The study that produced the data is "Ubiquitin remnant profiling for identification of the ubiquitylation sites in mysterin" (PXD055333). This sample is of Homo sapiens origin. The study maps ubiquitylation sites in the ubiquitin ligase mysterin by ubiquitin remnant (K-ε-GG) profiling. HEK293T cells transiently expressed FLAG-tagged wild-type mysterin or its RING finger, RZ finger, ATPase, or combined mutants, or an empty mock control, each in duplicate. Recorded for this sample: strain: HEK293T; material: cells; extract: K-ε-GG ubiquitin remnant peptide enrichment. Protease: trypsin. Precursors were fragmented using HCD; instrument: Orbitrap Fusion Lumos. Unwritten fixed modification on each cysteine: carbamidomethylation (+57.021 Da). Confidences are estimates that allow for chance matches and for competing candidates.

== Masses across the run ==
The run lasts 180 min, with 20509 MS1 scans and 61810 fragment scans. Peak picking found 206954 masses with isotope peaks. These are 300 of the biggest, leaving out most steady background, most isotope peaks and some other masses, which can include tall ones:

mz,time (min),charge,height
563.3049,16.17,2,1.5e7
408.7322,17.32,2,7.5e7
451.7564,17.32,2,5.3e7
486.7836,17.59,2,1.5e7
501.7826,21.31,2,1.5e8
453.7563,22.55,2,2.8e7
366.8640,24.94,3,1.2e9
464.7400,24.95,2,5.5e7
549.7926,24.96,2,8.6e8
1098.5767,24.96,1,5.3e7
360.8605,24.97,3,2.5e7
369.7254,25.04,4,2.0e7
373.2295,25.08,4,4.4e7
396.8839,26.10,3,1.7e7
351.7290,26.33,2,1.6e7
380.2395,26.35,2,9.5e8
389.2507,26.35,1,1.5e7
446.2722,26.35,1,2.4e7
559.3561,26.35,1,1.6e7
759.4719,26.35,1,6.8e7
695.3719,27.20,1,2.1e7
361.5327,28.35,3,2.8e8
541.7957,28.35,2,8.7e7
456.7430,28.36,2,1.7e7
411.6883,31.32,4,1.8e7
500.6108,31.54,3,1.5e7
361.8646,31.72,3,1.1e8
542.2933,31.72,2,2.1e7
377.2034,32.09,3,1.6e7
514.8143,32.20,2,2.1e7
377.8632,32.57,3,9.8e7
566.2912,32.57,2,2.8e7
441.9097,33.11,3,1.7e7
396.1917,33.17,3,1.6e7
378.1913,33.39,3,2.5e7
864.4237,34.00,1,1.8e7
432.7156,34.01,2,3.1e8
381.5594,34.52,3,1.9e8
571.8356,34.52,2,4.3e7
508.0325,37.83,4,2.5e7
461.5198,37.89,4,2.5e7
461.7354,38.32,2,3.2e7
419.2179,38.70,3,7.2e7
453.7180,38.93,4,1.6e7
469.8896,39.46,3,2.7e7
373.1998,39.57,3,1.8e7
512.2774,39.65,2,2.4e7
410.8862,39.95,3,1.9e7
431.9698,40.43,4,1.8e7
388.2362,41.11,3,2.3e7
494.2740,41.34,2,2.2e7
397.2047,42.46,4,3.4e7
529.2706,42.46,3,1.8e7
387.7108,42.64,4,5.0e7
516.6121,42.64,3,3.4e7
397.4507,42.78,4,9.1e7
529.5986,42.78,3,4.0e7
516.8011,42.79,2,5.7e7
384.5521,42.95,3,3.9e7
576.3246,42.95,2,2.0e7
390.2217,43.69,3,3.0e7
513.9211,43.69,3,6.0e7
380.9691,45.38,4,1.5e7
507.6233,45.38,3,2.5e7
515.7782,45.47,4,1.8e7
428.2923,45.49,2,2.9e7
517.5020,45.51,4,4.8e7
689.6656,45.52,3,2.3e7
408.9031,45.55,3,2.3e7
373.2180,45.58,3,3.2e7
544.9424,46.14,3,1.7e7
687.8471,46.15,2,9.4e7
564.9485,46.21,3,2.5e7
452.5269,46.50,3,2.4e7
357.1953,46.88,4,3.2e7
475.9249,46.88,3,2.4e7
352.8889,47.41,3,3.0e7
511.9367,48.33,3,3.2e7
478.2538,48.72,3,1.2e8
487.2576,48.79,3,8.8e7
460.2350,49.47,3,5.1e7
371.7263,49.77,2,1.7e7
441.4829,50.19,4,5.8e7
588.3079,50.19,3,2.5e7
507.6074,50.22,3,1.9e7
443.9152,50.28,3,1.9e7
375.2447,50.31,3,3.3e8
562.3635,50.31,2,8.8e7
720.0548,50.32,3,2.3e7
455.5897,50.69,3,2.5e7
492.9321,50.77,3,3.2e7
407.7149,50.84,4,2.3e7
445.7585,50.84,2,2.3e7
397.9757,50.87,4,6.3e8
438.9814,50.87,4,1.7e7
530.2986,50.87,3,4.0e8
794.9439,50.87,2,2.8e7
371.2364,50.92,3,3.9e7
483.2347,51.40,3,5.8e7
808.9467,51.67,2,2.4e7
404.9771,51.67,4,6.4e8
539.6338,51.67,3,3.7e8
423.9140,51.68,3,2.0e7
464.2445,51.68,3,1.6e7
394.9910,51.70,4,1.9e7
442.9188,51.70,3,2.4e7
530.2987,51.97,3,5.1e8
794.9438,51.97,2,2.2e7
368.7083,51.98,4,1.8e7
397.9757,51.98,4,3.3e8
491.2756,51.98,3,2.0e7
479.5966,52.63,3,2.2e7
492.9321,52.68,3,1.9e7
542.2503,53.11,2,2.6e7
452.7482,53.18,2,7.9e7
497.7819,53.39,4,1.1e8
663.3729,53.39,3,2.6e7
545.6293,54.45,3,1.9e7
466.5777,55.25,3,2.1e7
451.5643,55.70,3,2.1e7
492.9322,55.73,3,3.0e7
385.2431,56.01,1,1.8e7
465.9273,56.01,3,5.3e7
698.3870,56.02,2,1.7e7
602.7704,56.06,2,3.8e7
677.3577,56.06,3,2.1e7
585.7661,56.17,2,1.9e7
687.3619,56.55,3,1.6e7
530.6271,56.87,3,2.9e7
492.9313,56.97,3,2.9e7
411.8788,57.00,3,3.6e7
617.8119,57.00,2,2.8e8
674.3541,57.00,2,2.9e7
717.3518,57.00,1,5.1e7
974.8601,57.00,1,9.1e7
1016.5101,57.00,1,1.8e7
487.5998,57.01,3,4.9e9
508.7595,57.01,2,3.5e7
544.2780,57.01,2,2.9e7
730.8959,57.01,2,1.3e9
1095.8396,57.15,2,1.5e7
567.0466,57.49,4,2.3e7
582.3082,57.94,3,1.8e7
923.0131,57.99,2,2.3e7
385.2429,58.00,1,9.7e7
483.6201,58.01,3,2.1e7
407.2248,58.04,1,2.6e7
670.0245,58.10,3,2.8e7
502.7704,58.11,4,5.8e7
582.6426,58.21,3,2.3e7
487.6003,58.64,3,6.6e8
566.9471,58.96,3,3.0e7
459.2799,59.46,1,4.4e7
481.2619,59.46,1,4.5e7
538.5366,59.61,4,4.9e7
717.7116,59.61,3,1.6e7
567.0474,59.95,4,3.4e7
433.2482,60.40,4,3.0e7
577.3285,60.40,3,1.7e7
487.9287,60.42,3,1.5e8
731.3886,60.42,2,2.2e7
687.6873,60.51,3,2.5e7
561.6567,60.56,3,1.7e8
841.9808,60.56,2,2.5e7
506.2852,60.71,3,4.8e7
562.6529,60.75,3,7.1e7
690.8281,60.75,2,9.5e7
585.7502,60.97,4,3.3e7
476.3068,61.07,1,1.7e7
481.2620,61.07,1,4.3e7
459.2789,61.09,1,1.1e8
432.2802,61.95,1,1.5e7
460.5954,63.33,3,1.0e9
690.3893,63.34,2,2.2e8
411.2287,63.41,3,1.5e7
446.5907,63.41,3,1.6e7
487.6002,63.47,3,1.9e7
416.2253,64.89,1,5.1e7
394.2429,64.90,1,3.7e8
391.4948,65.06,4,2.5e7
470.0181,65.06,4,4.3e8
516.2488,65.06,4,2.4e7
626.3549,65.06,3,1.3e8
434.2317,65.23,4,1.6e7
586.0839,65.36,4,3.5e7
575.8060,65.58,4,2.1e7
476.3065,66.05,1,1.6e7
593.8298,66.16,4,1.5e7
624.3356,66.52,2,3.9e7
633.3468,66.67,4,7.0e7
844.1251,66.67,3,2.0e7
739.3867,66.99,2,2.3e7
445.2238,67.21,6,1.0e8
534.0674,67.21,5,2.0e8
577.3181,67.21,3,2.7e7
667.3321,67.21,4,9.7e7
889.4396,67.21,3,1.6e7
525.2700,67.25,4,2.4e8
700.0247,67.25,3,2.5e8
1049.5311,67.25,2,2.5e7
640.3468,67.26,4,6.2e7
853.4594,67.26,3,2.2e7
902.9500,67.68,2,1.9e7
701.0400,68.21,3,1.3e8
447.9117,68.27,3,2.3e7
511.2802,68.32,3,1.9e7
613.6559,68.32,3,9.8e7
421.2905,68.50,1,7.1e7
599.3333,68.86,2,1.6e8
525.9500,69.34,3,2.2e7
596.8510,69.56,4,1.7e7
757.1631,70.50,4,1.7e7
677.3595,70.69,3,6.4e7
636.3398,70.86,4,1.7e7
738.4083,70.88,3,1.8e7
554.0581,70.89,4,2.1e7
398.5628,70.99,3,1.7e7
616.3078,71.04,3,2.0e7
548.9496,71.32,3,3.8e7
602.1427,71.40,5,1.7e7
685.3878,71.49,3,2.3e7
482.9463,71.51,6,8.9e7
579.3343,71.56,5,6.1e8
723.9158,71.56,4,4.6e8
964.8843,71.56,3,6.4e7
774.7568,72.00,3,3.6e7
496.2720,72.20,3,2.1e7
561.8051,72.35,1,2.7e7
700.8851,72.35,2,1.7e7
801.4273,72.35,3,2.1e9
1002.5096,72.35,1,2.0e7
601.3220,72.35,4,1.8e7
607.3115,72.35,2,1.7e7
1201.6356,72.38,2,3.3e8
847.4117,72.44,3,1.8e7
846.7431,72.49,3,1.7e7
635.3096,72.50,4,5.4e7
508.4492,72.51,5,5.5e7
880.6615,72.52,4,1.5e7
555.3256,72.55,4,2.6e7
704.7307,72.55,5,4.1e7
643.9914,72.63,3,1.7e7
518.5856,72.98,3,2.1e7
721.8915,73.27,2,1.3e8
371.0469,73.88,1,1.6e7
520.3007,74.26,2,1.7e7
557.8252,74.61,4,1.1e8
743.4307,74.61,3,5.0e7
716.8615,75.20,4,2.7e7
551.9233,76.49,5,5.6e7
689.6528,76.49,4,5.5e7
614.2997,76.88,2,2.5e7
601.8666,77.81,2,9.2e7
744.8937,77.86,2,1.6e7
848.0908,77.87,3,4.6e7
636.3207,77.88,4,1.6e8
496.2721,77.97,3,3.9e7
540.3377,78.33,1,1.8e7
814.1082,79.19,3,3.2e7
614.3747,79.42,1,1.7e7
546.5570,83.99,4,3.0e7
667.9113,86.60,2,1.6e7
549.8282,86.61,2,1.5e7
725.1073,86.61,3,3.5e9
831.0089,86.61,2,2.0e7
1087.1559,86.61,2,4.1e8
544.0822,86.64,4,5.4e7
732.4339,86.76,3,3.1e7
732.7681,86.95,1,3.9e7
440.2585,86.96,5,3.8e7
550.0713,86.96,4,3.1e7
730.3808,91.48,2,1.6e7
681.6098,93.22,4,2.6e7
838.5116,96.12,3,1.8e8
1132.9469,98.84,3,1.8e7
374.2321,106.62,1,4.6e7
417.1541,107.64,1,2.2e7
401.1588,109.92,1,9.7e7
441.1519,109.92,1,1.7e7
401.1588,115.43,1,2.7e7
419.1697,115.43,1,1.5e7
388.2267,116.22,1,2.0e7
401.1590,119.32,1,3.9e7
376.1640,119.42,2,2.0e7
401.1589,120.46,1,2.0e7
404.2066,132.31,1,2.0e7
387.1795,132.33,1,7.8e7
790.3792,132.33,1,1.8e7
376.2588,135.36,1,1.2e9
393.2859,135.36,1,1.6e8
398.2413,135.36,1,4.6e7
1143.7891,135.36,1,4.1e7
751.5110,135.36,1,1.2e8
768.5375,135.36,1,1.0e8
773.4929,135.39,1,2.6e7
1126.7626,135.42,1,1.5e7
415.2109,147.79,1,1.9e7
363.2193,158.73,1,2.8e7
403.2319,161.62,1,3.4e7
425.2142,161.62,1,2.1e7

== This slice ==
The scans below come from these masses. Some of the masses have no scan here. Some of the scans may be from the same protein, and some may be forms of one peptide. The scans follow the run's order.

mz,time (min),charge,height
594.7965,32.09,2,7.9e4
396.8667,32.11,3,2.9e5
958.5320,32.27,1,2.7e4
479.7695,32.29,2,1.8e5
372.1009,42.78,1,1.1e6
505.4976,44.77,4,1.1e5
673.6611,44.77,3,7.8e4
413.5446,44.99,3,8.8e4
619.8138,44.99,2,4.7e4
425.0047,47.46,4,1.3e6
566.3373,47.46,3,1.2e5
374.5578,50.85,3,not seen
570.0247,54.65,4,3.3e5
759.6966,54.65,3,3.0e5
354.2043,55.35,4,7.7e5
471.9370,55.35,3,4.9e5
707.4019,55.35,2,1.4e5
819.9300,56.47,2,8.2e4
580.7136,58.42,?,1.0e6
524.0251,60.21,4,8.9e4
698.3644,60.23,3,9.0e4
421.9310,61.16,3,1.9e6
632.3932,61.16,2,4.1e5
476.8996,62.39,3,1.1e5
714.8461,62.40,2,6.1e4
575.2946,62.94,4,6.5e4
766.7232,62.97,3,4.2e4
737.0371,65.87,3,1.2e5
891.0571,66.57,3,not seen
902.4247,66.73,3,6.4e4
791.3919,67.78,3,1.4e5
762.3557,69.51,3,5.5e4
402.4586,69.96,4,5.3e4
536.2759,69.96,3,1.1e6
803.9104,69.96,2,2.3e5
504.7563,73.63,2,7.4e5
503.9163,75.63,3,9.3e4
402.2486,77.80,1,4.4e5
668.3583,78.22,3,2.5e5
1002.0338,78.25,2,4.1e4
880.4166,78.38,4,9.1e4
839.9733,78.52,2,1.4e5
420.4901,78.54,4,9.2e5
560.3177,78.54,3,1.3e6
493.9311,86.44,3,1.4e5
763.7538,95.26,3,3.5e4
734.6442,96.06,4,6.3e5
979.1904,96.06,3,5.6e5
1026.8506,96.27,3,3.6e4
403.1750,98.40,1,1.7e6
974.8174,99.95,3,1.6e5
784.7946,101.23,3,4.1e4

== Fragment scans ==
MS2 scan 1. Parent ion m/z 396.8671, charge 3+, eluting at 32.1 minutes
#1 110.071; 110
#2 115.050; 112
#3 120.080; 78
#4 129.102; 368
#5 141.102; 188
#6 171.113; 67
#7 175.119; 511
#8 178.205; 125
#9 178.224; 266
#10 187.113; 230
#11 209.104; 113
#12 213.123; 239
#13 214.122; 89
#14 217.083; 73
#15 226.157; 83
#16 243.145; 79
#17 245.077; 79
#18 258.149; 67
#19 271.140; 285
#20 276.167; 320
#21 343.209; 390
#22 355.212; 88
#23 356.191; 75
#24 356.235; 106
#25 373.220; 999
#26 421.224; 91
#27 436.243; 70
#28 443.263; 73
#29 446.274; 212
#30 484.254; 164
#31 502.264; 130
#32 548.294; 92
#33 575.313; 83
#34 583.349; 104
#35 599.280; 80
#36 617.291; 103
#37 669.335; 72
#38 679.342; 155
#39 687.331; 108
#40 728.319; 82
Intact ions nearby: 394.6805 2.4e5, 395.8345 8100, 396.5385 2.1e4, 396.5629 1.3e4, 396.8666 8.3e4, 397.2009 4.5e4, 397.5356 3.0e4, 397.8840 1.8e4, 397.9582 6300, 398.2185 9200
Peptide: LK(+114.04)SEDEPTR (near certain, 98%)
Fragment assignments: {"175.119": "y1", "187.113": "y3²⁺", "217.083": "int SE", "245.077": "int ED", "276.167": "y2", "355.212": "y3-H2O", "356.191": "y3-NH3", "356.235": "b2", "373.220": "y3", "443.263": "b3", "484.254": "y4-H2O", "502.264": "y4", "599.280": "y5-H2O", "617.291": "y5", "687.331": "b5", "728.319": "y6-H2O"}

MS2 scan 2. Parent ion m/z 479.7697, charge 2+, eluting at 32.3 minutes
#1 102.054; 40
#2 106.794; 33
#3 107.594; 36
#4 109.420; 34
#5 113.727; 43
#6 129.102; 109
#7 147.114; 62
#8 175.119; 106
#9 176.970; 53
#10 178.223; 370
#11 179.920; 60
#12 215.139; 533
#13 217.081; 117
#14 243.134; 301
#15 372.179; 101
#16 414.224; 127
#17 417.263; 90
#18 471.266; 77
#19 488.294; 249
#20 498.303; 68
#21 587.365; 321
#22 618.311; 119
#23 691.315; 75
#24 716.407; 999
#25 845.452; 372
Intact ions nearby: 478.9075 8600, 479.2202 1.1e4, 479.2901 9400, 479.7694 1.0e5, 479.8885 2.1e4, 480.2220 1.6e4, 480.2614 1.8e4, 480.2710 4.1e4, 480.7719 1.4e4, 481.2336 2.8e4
Peptide: LEEVAK(+114.04)R (near certain, 99%)
Fragment assignments: {"102.054": "imm. E", "175.119": "y1", "215.139": "a2", "243.134": "b2", "372.179": "b3", "414.224": "y6-H2O²⁺", "417.263": "y2", "471.266": "y3-NH3", "488.294": "y3", "587.365": "y4", "716.407": "y5", "845.452": "y6"}

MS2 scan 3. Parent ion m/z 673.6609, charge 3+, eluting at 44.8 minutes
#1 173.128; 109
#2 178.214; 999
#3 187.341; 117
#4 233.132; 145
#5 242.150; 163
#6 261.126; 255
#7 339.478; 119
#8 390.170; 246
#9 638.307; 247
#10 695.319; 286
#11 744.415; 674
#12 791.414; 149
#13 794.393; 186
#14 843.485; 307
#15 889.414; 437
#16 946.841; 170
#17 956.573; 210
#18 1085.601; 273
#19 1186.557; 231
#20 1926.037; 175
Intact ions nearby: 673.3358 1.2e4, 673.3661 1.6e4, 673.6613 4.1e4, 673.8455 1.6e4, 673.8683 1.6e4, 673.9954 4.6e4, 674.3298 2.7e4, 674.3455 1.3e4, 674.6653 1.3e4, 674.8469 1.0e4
Peptide: IQGEYK(+114.04)YTQVGPDHNR (very likely, 90%)
Fragment assignments: {"242.150": "b2", "638.307": "y5", "695.319": "y6", "794.393": "y7", "889.414": "y14²⁺", "1186.557": "y10"}

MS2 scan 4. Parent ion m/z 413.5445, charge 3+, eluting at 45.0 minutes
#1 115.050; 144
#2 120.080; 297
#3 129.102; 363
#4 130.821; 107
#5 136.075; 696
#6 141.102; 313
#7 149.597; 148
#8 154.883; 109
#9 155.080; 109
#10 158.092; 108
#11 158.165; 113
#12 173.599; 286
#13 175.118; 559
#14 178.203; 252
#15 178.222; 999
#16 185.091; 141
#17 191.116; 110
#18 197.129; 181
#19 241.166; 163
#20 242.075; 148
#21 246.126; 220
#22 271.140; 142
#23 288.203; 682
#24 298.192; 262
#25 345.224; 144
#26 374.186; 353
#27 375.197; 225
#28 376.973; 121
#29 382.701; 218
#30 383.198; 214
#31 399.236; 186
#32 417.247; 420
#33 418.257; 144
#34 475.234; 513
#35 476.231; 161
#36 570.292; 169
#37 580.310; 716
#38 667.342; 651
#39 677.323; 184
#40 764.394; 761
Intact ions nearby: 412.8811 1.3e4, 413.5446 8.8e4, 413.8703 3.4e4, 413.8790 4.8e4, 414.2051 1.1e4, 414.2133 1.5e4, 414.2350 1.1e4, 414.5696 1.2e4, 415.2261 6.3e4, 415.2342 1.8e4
Peptide: K(+114.04)MTPSYEIR (near certain, 99%)
Fragment assignments: {"136.075": "imm. Y", "158.092": "y1-NH3", "175.118": "y1", "185.091": "int PS", "288.203": "y2", "374.186": "b2", "382.701": "y6²⁺", "399.236": "y3-H2O", "417.247": "y3", "475.234": "b3", "580.310": "y4", "667.342": "y5", "764.394": "y6"}

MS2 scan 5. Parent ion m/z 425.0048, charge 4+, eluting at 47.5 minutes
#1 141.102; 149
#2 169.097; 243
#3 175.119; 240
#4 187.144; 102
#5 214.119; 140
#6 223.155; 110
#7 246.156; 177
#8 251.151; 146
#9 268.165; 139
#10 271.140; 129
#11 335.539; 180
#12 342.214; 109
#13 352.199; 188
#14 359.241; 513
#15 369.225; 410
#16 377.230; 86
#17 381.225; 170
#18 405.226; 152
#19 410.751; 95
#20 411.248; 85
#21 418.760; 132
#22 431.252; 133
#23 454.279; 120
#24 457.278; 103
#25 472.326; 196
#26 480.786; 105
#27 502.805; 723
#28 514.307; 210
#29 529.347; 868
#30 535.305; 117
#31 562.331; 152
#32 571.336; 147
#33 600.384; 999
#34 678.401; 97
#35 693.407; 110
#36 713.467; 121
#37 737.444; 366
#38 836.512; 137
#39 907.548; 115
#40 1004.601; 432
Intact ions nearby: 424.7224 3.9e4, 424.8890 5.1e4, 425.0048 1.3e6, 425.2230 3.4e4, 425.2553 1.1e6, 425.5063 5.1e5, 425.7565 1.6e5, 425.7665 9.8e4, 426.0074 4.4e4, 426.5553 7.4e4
Peptide: VK(+114.04)TLHPAVHAGILAR (near certain, 99%)
Fragment assignments: {"141.102": "int PA-CO", "169.097": "int PA", "175.119": "y1", "223.155": "int LH-CO", "246.156": "y2", "251.151": "int LH", "268.165": "int PAV", "335.539": "y10³⁺", "342.214": "b2", "352.199": "int TLH", "359.241": "y3", "369.225": "y7²⁺", "381.225": "y11³⁺", "405.226": "int HPAV", "418.760": "y8²⁺", "431.252": "b7²⁺", "454.279": "y9²⁺", "457.278": "int K(+114.04)TL", "472.326": "y4", "480.786": "b8²⁺", "502.805": "y10²⁺", "529.347": "y5", "571.336": "y11²⁺", "600.384": "y6", "678.401": "y13²⁺", "693.407": "b5", "737.444": "y7", "836.512": "y8", "907.548": "y9", "1004.601": "y10"}

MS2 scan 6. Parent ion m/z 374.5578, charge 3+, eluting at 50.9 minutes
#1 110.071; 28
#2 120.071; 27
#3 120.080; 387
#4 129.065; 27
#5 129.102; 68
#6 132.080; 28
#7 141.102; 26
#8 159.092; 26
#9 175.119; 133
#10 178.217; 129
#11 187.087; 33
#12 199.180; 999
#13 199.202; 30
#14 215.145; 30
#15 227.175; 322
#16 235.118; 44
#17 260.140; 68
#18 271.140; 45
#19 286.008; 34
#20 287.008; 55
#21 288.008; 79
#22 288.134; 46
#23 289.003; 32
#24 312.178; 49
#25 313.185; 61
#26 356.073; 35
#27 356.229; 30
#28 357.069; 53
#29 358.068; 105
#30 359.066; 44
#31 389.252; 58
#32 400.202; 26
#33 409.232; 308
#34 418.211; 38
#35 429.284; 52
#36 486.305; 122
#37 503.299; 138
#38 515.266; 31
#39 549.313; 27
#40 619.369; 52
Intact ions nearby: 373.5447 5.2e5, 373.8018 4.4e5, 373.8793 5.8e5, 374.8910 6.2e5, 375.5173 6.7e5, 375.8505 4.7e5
Peptide: IK(+114.04)FPLPHR (very likely, 95%)
Fragment assignments: {"110.071": "imm. H", "120.080": "imm. F", "175.119": "y1", "312.178": "y2", "356.229": "b2", "409.232": "y3", "503.299": "b3", "619.369": "y5"}

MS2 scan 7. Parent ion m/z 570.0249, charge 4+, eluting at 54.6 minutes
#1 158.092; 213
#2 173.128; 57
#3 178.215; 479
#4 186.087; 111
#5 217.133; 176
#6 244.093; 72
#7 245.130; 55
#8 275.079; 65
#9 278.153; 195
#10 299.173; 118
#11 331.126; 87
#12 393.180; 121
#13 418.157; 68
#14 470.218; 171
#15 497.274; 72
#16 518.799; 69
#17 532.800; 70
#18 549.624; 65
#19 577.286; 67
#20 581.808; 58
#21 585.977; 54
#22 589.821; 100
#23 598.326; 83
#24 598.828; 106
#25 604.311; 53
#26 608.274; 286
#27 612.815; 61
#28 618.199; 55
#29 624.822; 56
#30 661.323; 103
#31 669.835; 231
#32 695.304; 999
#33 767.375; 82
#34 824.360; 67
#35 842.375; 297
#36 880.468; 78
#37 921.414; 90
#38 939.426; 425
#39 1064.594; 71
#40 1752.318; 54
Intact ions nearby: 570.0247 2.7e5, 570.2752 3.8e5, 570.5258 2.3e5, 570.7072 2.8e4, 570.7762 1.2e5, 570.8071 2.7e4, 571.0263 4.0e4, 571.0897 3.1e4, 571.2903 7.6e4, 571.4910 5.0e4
Peptide: NALIHK(+114.04)SSVNCPFSSQDMK (near certain, 99%)
Fragment assignments: {"158.092": "a2", "186.087": "b2", "217.133": "int PF-CO", "244.093": "int QD", "245.130": "int PF", "278.153": "y2", "299.173": "b3", "331.126": "int SQD", "393.180": "y3", "418.157": "int SSQD", "470.218": "y8²⁺", "532.800": "b9²⁺", "589.821": "b10²⁺", "608.274": "y5", "661.323": "b11-NH3²⁺", "669.835": "b11²⁺", "695.304": "y6", "824.360": "y7-H2O", "842.375": "y7", "921.414": "y8-H2O", "939.426": "y8", "1064.594": "b9"}

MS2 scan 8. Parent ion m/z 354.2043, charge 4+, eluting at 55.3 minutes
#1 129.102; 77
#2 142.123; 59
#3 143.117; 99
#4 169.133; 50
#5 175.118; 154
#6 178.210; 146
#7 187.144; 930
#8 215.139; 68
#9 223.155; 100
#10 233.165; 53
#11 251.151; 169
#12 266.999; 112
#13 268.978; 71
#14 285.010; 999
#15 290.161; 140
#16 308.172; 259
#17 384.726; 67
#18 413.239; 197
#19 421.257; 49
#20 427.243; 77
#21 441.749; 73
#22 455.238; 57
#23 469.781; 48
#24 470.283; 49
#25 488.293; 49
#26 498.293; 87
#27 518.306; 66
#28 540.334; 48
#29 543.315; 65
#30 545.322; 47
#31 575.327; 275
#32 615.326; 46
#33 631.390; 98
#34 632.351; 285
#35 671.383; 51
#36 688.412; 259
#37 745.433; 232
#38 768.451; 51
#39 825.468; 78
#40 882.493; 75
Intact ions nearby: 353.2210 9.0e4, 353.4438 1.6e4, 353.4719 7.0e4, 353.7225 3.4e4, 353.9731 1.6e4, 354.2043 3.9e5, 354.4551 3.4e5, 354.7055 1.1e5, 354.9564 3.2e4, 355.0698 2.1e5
Peptide: TLFGLHLSQK(+114.04)R (near certain, 99%)
Fragment assignments: {"175.118": "y1", "187.144": "a2", "215.139": "b2", "308.172": "int GLH", "421.257": "int GLHL", "441.749": "y6²⁺", "455.238": "int FGLH", "498.293": "y7²⁺", "545.322": "y3", "615.326": "y4-NH3", "632.351": "y4", "745.433": "y5", "882.493": "y6"}

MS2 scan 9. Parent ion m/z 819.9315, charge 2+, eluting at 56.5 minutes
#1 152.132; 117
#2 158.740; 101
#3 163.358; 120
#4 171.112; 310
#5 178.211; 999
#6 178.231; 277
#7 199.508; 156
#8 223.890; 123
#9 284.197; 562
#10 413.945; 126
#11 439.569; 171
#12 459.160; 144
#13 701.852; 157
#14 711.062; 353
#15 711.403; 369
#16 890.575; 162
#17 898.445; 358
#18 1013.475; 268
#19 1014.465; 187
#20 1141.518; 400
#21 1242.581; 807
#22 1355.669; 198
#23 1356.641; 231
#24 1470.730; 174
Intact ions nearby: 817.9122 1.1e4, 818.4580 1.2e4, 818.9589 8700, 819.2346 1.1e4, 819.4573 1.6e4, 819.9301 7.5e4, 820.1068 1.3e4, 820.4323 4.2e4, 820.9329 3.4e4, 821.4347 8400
Peptide: AVLLTQDTK(+114.04)CFTK (likely, 65%) or AVLLTQDTKCFTK(+114.04) (long shot, 35%)
Positional isomers that this scan does not fully resolve.
Fragment assignments (best match): {"171.112": "b2", "284.197": "b3", "898.445": "y6", "1013.475": "y7", "1141.518": "y8", "1242.581": "y9", "1355.669": "y10"}

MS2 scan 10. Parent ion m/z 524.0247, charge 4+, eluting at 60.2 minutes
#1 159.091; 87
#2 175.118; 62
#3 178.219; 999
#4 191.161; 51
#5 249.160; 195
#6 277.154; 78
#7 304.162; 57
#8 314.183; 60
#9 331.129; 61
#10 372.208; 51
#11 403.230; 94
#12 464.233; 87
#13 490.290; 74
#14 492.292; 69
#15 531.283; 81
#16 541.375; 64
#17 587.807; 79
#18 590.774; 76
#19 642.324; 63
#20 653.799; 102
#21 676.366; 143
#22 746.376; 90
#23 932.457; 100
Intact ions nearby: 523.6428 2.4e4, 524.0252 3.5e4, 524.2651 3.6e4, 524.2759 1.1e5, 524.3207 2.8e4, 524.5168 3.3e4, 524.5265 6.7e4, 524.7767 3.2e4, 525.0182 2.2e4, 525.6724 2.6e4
Peptide: YLTEK(+114.04)AVK(+114.04)WSQQVER (very likely, 85%) or something unlisted (long shot, 15%)
Fragment assignments: {"159.091": "imm. W", "175.118": "y1", "249.160": "a2", "277.154": "b2", "304.162": "y2", "403.230": "y3", "531.283": "y4", "587.807": "y8²⁺", "642.324": "y5-NH3", "746.376": "y6", "932.457": "y7"}

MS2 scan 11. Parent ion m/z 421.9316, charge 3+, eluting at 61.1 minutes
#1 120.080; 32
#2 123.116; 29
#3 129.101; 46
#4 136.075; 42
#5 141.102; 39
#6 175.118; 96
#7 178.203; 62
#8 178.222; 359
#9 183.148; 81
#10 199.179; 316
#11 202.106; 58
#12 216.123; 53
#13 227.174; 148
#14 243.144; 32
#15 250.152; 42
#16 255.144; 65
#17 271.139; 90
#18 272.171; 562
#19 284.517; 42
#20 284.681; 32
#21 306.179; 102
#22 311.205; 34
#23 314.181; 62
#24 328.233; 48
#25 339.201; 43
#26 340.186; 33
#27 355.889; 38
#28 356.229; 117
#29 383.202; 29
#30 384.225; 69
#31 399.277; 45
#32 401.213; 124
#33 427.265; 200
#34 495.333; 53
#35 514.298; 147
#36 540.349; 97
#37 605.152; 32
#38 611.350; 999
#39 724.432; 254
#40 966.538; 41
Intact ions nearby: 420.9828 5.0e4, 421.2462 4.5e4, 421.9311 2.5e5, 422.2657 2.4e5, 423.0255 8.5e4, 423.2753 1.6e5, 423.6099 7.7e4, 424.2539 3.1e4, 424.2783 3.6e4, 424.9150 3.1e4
Peptide: ILAK(+114.04)LPIEPR (near certain, 99%)
Fragment assignments: {"175.118": "y1", "199.179": "a2", "227.174": "b2", "255.144": "y2-NH3", "272.171": "y2", "306.179": "y5²⁺", "314.181": "int AK(+114.04)", "328.233": "int K(+114.04)L-CO", "340.186": "int PIE", "356.229": "int K(+114.04)L", "383.202": "y3-H2O", "401.213": "y3", "427.265": "int LAK(+114.04)", "514.298": "y4", "540.349": "b4", "611.350": "y5", "724.432": "y6"}

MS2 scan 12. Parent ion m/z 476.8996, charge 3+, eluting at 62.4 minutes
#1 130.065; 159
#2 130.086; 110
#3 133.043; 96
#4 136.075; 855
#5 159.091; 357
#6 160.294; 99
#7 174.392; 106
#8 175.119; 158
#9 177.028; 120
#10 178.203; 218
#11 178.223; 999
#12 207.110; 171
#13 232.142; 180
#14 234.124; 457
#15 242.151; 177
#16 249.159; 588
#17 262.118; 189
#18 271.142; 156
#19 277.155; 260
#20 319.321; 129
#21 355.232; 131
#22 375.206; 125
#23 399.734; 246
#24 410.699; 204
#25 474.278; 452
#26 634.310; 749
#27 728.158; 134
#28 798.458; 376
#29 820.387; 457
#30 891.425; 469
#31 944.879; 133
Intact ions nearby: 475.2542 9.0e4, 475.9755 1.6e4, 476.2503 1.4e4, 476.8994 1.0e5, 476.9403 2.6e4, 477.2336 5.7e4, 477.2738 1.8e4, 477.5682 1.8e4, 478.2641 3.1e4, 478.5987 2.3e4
Peptide: NFLYAWCGK(+114.04)R (near certain, 99%)
Fragment assignments: {"133.043": "imm. C(cam)", "136.075": "imm. Y", "159.091": "imm. W", "175.119": "y1", "234.124": "a2", "249.159": "int LY-CO", "262.118": "b2", "277.155": "int LY", "375.206": "b3", "410.699": "y5²⁺", "474.278": "y3", "634.310": "y4", "820.387": "y5", "891.425": "y6"}

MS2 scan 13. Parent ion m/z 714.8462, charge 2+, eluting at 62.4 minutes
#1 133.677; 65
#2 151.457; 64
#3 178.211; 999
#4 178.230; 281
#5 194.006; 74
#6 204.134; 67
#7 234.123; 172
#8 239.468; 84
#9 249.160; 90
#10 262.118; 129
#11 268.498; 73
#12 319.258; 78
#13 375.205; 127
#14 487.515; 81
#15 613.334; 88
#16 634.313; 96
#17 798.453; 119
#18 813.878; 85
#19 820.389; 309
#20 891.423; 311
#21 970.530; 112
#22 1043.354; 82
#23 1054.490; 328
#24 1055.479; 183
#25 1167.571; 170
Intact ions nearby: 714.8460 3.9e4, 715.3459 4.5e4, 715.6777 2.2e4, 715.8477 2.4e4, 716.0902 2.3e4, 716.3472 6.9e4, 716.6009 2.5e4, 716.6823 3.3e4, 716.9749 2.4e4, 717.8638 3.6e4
The same neutral mass as scan 12, at another charge and at about the same time. Recurring here: scan 12's b2, b3, y4, y5 and y6.
Peptide: NFLYAWCGK(+114.04)R (near certain, 99%)
Fragment assignments: {"234.123": "a2", "262.118": "b2", "375.205": "b3", "634.313": "y4", "820.389": "y5", "891.423": "y6", "1054.490": "y7", "1167.571": "y8"}

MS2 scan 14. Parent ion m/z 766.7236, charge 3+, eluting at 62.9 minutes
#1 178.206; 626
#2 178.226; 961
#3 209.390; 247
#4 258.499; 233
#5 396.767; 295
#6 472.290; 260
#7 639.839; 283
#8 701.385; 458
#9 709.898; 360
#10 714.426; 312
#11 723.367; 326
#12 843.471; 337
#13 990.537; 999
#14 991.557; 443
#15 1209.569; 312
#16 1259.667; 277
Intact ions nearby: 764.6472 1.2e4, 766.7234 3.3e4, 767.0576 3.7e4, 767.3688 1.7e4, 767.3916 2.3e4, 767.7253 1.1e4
Peptide: KSSGEIVYCGQVFEK(+114.04)SPLR (very likely, 90%)
Fragment assignments: {"472.290": "y4", "701.385": "b7", "714.426": "y5", "843.471": "y6", "990.537": "y7", "1209.569": "b11"}

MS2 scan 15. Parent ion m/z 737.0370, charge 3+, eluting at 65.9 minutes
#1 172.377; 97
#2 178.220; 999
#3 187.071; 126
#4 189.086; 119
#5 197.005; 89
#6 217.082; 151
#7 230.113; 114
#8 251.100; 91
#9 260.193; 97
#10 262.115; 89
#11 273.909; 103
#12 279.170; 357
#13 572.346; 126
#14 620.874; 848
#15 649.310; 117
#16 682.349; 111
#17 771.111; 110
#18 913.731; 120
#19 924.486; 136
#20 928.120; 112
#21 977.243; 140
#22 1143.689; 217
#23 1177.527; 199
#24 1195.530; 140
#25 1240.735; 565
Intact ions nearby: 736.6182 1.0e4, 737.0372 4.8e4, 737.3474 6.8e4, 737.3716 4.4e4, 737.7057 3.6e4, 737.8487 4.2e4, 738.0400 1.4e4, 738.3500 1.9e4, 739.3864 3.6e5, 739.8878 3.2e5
Peptide: GEM(+15.99)NYTQEPPVQKGFLLK(+114.04) (long shot, 35%) or GEM(+15.99)NYTQEPPVQK(+114.04)GFLLK (long shot, 25%) or something unlisted (toss-up, 40%)
Positional isomers that this scan does not fully resolve.
Fragment assignments (best match): {"187.071": "b2", "572.346": "y9²⁺", "620.874": "y10²⁺", "1143.689": "y9", "1240.735": "y10"}

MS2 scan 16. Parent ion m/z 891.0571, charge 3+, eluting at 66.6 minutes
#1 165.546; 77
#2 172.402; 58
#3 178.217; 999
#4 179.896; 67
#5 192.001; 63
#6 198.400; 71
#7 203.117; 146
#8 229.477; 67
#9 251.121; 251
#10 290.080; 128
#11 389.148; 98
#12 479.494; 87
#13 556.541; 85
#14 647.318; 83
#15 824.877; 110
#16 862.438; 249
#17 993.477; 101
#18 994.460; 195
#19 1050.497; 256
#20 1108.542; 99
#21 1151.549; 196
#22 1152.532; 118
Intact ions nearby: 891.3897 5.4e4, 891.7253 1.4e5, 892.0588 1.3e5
Peptide: FMCEVQVEGYNYTGMGNSTNK(+114.04)K (toss-up, 55%) or something unlisted (toss-up, 45%)
Fragment assignments: {"251.121": "a2", "389.148": "int CEV", "824.877": "y14²⁺", "862.438": "y7", "993.477": "y8", "1050.497": "y9", "1151.549": "y10"}

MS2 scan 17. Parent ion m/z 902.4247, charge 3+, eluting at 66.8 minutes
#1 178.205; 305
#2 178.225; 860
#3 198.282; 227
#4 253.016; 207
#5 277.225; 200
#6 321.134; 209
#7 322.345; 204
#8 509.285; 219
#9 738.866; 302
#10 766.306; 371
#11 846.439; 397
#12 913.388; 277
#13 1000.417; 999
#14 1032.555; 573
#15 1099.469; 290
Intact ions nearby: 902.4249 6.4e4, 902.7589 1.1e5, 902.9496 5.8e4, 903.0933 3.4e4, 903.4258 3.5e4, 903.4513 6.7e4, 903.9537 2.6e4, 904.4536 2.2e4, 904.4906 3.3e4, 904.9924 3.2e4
Peptide: SSISK(+114.04)QNLFQTGSNVSFSCGGETR (toss-up, 60%) or something unlisted (toss-up, 40%)
Fragment assignments: {"766.306": "y7", "913.388": "y8", "1000.417": "y9", "1099.469": "y10"}

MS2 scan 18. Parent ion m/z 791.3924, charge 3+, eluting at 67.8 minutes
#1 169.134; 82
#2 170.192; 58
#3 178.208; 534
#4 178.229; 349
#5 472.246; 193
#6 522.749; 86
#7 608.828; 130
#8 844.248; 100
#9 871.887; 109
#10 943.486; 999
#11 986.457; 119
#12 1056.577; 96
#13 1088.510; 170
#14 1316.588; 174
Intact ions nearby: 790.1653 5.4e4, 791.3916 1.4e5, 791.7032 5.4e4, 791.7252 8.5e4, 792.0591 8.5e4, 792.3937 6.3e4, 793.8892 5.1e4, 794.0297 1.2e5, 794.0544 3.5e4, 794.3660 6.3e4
Peptide: no confident match

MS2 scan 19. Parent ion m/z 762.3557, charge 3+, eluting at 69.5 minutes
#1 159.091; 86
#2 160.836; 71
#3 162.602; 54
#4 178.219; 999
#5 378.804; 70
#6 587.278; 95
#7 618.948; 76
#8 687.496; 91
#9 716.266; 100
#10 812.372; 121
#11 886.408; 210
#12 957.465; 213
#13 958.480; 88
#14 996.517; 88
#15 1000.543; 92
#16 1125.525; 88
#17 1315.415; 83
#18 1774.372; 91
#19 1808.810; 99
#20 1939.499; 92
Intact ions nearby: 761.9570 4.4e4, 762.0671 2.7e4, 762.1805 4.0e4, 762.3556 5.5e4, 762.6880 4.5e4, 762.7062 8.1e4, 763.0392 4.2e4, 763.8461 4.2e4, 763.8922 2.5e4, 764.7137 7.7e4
Peptide: unidentified

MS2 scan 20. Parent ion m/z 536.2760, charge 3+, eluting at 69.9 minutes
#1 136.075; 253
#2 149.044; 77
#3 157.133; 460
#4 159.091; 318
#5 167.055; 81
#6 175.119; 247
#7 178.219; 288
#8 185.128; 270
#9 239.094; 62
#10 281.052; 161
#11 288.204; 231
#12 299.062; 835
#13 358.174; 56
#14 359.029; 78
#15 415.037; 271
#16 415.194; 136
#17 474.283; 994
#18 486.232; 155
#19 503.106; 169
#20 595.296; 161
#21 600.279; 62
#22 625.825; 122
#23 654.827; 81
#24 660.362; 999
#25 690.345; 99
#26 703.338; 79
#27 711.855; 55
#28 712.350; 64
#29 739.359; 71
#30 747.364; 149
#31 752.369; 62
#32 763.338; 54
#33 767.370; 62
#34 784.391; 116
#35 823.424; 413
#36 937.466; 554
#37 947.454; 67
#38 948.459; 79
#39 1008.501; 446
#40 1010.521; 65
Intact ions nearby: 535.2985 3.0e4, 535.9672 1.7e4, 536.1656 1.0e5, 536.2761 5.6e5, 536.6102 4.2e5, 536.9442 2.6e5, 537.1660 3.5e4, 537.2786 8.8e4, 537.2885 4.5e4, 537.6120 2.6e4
Peptide: LAGDK(+114.04)ANYWWLR (near certain, 99%)
Fragment assignments: {"136.075": "imm. Y", "157.133": "a2", "159.091": "imm. W", "175.119": "y1", "185.128": "b2", "288.204": "y2", "358.174": "int DK(+114.04)", "415.194": "int GDK(+114.04)", "474.283": "y3", "486.232": "int AGDK(+114.04)", "625.825": "y8²⁺", "660.362": "y4", "703.338": "y10-NH3²⁺", "711.855": "y10²⁺", "712.350": "y10²⁺ isotope", "747.364": "y11²⁺", "767.370": "b7-NH3", "784.391": "b7", "823.424": "y5", "937.466": "y6", "947.454": "b8", "948.459": "b8 isotope", "1008.501": "y7"}

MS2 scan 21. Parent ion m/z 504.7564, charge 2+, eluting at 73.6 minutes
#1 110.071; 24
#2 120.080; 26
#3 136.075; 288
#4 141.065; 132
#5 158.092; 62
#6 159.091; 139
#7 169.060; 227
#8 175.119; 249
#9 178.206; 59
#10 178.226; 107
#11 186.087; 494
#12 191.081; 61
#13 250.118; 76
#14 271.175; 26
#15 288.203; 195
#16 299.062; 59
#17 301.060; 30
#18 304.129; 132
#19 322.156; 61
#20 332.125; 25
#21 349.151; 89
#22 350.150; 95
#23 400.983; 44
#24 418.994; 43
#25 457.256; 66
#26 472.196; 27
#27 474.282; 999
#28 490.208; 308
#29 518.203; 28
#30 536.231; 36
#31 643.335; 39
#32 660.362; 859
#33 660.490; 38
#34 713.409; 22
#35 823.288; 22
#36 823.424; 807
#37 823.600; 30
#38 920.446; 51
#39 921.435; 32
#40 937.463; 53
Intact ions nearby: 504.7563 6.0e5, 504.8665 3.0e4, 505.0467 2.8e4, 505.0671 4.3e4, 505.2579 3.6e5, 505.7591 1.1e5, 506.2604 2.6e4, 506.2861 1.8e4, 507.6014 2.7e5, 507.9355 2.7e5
Against scan 20, the neutral mass is about 598.31 Da lighter. The peaks in common include that scan's y1, y2, y3, y4, y5 and y6. Moved by the same mass: that scan's b7 to 186.087 (b2 here), b8 to 349.151 (b3 here).
Peptide: ANYWWLR (near certain, 99%)
Fragment assignments: {"136.075": "imm. Y", "158.092": "a2", "159.091": "imm. W", "169.060": "b2-NH3", "175.119": "y1", "186.087": "b2", "271.175": "y2-NH3", "288.203": "y2", "322.156": "int YW-CO", "332.125": "b3-NH3", "349.151": "b3", "350.150": "int YW", "457.256": "y3-NH3", "474.282": "y3", "518.203": "b4-NH3", "536.231": "int YWW", "643.335": "y4-NH3", "660.362": "y4", "823.424": "y5", "920.446": "y6-NH3", "937.463": "y6"}

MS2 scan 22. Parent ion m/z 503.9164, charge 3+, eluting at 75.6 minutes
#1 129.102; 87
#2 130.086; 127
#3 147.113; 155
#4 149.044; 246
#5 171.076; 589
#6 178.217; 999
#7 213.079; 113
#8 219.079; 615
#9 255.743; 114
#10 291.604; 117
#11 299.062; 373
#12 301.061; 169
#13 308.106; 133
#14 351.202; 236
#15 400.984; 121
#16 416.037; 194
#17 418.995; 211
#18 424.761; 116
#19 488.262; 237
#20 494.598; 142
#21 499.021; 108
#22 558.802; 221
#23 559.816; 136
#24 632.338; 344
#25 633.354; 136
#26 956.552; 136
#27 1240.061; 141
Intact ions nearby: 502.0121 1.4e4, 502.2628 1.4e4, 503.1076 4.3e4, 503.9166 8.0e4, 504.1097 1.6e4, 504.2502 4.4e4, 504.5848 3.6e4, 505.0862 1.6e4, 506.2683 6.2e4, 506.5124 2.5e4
Peptide: DMFCK(+114.04)ILHGFK (near certain, 99%)
Fragment assignments: {"129.102": "y1-H2O", "130.086": "y1-NH3", "147.113": "y1", "219.079": "a2", "351.202": "y3", "488.262": "y4", "558.802": "y8²⁺", "632.338": "y9²⁺"}

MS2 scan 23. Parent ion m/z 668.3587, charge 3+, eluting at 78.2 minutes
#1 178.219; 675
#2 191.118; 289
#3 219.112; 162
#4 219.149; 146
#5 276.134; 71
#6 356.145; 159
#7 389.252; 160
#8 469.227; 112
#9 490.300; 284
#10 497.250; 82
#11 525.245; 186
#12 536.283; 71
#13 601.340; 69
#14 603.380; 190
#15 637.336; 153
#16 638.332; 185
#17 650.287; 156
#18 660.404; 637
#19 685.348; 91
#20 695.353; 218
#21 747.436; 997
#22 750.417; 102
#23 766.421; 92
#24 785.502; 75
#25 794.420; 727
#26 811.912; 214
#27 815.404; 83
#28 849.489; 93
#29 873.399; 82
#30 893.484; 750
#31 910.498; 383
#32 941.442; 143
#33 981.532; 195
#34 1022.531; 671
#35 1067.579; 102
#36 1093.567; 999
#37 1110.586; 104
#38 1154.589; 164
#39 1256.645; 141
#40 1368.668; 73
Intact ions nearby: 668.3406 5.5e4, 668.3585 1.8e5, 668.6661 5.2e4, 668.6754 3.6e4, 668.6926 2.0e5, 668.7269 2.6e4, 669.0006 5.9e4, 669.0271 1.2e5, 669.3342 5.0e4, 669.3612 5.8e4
Peptide: (-17.03)-QLYHLGVVEAYSGLTK(+114.04)K (near certain, 98%)
Fragment assignments: {"389.252": "y2", "490.300": "y3", "497.250": "a4", "525.245": "b4", "603.380": "y4", "638.332": "b5", "660.404": "y5", "695.353": "b6", "747.436": "y6", "766.421": "a7", "794.420": "b7", "893.484": "b8", "910.498": "y7", "981.532": "y8", "1022.531": "b9", "1093.567": "b10", "1110.586": "y9", "1256.645": "b11"}

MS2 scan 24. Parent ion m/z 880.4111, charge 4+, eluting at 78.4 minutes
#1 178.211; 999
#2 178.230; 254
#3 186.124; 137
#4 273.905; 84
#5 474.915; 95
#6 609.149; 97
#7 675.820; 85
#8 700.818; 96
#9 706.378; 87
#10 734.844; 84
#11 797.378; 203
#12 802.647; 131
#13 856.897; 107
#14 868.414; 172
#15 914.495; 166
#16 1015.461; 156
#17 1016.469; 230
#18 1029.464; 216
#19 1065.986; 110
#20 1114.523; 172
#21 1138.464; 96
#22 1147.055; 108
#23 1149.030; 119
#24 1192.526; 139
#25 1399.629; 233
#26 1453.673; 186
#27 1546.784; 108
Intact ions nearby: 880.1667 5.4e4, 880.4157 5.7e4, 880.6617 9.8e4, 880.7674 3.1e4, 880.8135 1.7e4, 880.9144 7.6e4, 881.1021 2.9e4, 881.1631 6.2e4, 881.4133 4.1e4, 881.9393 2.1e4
Peptide: VTVVCEPEDYVVVSTEMQSSESK(+114.04)DTSLETR (toss-up, 60%) or something unlisted (toss-up, 40%)
Fragment assignments: {"706.378": "y6", "856.897": "y14²⁺", "1015.461": "y17²⁺", "1029.464": "b9", "1114.523": "y19²⁺", "1192.526": "b10", "1453.673": "y12"}

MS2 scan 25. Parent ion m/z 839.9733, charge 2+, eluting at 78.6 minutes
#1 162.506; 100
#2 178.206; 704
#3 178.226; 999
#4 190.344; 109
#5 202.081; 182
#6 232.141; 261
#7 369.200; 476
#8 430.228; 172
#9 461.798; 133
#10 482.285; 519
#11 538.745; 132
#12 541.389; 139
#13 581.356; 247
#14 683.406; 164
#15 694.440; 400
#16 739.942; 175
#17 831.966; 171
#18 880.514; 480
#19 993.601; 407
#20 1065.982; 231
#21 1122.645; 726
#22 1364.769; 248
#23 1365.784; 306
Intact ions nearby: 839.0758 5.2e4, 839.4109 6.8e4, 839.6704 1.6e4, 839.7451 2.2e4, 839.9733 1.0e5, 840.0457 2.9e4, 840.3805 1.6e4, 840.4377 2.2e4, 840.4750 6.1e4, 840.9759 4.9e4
Peptide: NSLK(+114.04)ELWLVIHGR (near certain, 99%)
Fragment assignments: {"202.081": "b2", "232.141": "y2", "369.200": "y3", "482.285": "y4", "581.356": "y5", "694.440": "y6", "880.514": "y7", "993.601": "y8", "1122.645": "y9", "1364.769": "y10", "1365.784": "y10 isotope"}

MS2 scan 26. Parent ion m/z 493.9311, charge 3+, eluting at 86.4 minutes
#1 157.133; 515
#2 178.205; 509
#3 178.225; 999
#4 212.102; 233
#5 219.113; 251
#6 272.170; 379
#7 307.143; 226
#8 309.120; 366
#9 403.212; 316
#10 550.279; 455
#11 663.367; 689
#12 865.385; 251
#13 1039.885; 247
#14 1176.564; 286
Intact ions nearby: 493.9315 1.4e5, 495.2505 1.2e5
Peptide: ALGDAFK(+114.04)LFMPR (very likely, 90%)
Fragment assignments: {"157.133": "a2", "219.113": "int AF", "272.170": "y2", "403.212": "y3", "550.279": "y4", "663.367": "y5"}

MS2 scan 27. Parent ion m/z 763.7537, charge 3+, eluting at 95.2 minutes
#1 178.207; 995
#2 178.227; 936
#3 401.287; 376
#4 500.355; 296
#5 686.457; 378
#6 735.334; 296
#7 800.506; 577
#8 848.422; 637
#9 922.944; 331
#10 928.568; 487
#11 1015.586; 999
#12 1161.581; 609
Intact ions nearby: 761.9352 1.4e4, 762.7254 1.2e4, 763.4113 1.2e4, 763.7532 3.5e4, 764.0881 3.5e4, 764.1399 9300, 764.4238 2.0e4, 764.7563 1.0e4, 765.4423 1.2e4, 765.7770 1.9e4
Peptide: K(+114.04)FESEILEAISQNSVVIIR (near certain, 99%)
Fragment assignments: {"401.287": "y3", "500.355": "y4", "686.457": "y6", "735.334": "b5", "800.506": "y7", "848.422": "b6", "928.568": "y8", "1015.586": "y9", "1161.581": "b9"}

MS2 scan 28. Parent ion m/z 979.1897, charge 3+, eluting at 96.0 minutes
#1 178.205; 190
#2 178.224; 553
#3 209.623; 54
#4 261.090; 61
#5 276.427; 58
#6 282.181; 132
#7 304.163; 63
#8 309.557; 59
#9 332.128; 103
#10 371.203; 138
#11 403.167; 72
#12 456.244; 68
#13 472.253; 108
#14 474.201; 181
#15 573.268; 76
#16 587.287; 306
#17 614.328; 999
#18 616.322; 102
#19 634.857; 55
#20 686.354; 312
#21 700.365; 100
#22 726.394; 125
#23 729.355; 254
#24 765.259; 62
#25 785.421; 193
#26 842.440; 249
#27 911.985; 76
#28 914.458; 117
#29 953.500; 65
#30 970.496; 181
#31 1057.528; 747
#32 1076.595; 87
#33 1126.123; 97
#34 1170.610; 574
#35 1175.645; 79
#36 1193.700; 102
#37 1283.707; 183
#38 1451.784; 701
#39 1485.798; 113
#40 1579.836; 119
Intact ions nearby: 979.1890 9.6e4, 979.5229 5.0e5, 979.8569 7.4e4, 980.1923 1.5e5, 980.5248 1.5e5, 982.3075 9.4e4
Peptide: AAMEALVVEVTK(+114.04)QPAIISQLDPVNER (near certain, 99%)
Fragment assignments: {"261.090": "int ME", "282.181": "int PAI", "304.163": "y2", "332.128": "int AME", "371.203": "int K(+114.04)Q", "403.167": "b4", "472.253": "int TK(+114.04)Q", "474.201": "b5", "587.287": "b6", "614.328": "y5", "686.354": "b7", "726.394": "y13²⁺", "729.355": "y6", "785.421": "b8", "842.440": "y7", "914.458": "b9", "953.500": "y16-NH3²⁺", "970.496": "y8", "1057.528": "y9", "1170.610": "y10", "1283.707": "y11", "1451.784": "y13", "1579.836": "y14"}

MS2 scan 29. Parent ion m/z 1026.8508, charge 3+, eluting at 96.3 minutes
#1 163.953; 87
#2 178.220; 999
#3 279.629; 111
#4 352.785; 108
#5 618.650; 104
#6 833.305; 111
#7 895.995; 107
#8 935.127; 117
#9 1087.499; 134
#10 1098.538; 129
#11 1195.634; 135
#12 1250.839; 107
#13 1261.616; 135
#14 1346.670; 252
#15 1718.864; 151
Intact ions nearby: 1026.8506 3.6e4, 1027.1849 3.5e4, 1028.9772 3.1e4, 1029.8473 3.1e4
Peptide: RAEISNAIDQYVTGTIGEDEDLIK(+114.04)WK (toss-up, 55%) or something unlisted (toss-up, 45%)
Fragment assignments: {"1098.538": "b10", "1261.616": "b11", "1346.670": "y10", "1718.864": "y14"}

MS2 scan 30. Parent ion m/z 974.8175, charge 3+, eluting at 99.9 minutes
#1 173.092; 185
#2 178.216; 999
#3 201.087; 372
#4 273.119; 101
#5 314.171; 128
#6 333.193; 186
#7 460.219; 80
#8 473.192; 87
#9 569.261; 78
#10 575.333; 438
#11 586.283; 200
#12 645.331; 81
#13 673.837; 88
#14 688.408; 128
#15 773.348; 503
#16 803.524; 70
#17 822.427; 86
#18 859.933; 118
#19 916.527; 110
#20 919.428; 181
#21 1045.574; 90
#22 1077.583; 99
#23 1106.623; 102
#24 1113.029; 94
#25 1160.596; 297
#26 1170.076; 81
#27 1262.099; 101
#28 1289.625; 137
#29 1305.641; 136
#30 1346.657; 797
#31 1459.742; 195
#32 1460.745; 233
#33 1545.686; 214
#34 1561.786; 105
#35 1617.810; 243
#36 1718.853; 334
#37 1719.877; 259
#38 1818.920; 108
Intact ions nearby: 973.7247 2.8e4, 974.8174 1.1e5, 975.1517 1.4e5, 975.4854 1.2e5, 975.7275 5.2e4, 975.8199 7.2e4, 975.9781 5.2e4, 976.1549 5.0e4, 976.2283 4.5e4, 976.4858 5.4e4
Peptide: AEISNAIDQYVTGTIGEDEDLIK(+114.04)WK (near certain, 99%)
Fragment assignments: {"173.092": "a2", "201.087": "b2", "273.119": "int SNA", "314.171": "b3", "333.193": "y2", "569.261": "b6-NH3", "575.333": "y3", "586.283": "b6", "673.837": "y10²⁺", "688.408": "y4", "859.933": "y14²⁺", "916.527": "y6", "1045.574": "y7", "1160.596": "y8", "1289.625": "y9", "1305.641": "b12", "1346.657": "y10", "1459.742": "y11", "1460.745": "y11 isotope", "1617.810": "y13", "1718.853": "y14"}

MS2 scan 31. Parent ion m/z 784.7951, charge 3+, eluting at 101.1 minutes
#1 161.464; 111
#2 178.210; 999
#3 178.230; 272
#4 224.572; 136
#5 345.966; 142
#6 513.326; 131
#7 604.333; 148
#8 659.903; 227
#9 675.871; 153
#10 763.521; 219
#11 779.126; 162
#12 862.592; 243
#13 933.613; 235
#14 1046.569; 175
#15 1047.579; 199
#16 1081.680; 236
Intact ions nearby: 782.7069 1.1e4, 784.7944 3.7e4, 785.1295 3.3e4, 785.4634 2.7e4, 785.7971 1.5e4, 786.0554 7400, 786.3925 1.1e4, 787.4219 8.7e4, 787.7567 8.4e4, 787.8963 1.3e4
Peptide: LRPLGLLVAMK(+114.04)ESLLLSEQK (very likely, 90%)
Fragment assignments: {"604.333": "y5", "763.521": "b7", "779.126": "precursor-NH3³⁺", "862.592": "b8", "933.613": "b9", "1046.569": "y9", "1047.579": "y9 isotope"}

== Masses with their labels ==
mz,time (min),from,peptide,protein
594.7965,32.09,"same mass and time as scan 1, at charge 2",LK(+114.04)SEDEPTR,TNPO1 (or a close relative)
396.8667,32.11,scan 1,LK(+114.04)SEDEPTR,TNPO1 (or a close relative)
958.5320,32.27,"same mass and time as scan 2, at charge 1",LEEVAK(+114.04)R,CYB5B
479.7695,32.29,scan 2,LEEVAK(+114.04)R,CYB5B
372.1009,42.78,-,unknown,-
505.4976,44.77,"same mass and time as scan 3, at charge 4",IQGEYK(+114.04)YTQVGPDHNR,DHX9
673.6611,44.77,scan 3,IQGEYK(+114.04)YTQVGPDHNR,DHX9
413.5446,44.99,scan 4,K(+114.04)MTPSYEIR,DHX9
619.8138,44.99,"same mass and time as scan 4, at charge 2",K(+114.04)MTPSYEIR,DHX9
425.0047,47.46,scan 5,VK(+114.04)TLHPAVHAGILAR,ATIC
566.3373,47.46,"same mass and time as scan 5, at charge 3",VK(+114.04)TLHPAVHAGILAR,ATIC
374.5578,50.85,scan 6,IK(+114.04)FPLPHR,RPL18A
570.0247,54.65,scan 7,NALIHK(+114.04)SSVNCPFSSQDMK,DHX9
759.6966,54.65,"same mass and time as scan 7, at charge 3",NALIHK(+114.04)SSVNCPFSSQDMK,DHX9
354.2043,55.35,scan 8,TLFGLHLSQK(+114.04)R,ATIC
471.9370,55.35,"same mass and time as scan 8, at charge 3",TLFGLHLSQK(+114.04)R,ATIC
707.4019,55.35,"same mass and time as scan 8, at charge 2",TLFGLHLSQK(+114.04)R,ATIC
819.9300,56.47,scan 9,AVLLTQDTK(+114.04)CFTK (site uncertain),THUMPD3
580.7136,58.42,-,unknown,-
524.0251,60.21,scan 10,YLTEK(+114.04)AVK(+114.04)WSQQVER,TMEM41B
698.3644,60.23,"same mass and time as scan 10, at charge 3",YLTEK(+114.04)AVK(+114.04)WSQQVER,TMEM41B
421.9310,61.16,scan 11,ILAK(+114.04)LPIEPR,DHX9
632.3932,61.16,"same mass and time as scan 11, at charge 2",ILAK(+114.04)LPIEPR,DHX9
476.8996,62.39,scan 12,NFLYAWCGK(+114.04)R,DHX9
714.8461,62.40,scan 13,NFLYAWCGK(+114.04)R,DHX9
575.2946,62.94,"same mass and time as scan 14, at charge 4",KSSGEIVYCGQVFEK(+114.04)SPLR,RPL18A
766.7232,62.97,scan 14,KSSGEIVYCGQVFEK(+114.04)SPLR,RPL18A
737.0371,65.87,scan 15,GEM(+15.99)NYTQEPPVQKGFLLK(+114.04) (only a guess),"OSBPL3, if the peptide is right"
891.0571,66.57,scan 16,FMCEVQVEGYNYTGMGNSTNK(+114.04)K (uncertain),"DHX9, if the peptide is right"
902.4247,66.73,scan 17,SSISK(+114.04)QNLFQTGSNVSFSCGGETR (uncertain),"OSBPL3, if the peptide is right"
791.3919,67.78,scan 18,unknown,-
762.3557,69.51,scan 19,unknown,-
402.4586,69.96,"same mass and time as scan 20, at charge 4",LAGDK(+114.04)ANYWWLR,ATIC
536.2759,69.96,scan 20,LAGDK(+114.04)ANYWWLR,ATIC
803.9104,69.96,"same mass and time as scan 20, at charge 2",LAGDK(+114.04)ANYWWLR,ATIC
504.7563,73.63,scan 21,ANYWWLR,ATIC
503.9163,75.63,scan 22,DMFCK(+114.04)ILHGFK,TNPO1
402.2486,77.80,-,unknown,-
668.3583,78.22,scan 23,(-17.03)-QLYHLGVVEAYSGLTK(+114.04)K,DHX9
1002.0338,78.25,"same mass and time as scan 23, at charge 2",(-17.03)-QLYHLGVVEAYSGLTK(+114.04)K,DHX9
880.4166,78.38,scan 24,VTVVCEPEDYVVVSTEMQSSESK(+114.04)DTSLETR (uncertain),"ATIC, if the peptide is right"
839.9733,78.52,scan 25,NSLK(+114.04)ELWLVIHGR,CYB5B
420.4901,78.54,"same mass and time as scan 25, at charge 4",NSLK(+114.04)ELWLVIHGR,CYB5B
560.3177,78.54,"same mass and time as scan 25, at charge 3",NSLK(+114.04)ELWLVIHGR,CYB5B
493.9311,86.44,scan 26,ALGDAFK(+114.04)LFMPR,CCDC71L
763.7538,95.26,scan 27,K(+114.04)FESEILEAISQNSVVIIR,DHX9
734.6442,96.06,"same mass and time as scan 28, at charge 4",AAMEALVVEVTK(+114.04)QPAIISQLDPVNER,DHX9
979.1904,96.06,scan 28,AAMEALVVEVTK(+114.04)QPAIISQLDPVNER,DHX9
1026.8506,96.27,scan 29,RAEISNAIDQYVTGTIGEDEDLIK(+114.04)WK (uncertain),"ATIC, if the peptide is right"
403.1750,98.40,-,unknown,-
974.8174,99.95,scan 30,AEISNAIDQYVTGTIGEDEDLIK(+114.04)WK,ATIC
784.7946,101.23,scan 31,LRPLGLLVAMK(+114.04)ESLLLSEQK,CD320

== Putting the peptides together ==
- Scans 1 and 22: 2 peptides of Transportin-1 (TNPO1, Q92973). These scans cover residues 65-73 and 859-869 of its 898 residues. 1 of the peptides could also come from a close relative.
- Scans 2 and 25: 2 peptides of Cytochrome b5 type B (CYB5B, O43169). These scans cover residues 29-48 of its 150 residues.
- Scans 3, 4, 7, 11, 12, 13, 23, 27 and 28: 8 peptides of ATP-dependent RNA helicase A (DHX9, Q08211). These scans cover residues 6-24, 194-209, 249-265, 392-410, 854-863, 1019-1037 and 1105-1130 of its 1270 residues. Scan 16 may belong here too.
- Scans 5, 8, 20, 21 and 30: 5 peptides of Bifunctional purine biosynthesis protein ATIC (ATIC, P31939). These scans cover residues 65-79, 380-390, 457-468 and 485-509 of its 592 residues. Scans 24 and 29 may belong here too.
- Scans 6 and 14: 2 peptides of Large ribosomal subunit protein eL20 (RPL18A, Q02543). These scans cover residues 56-74 and 150-157 of its 176 residues.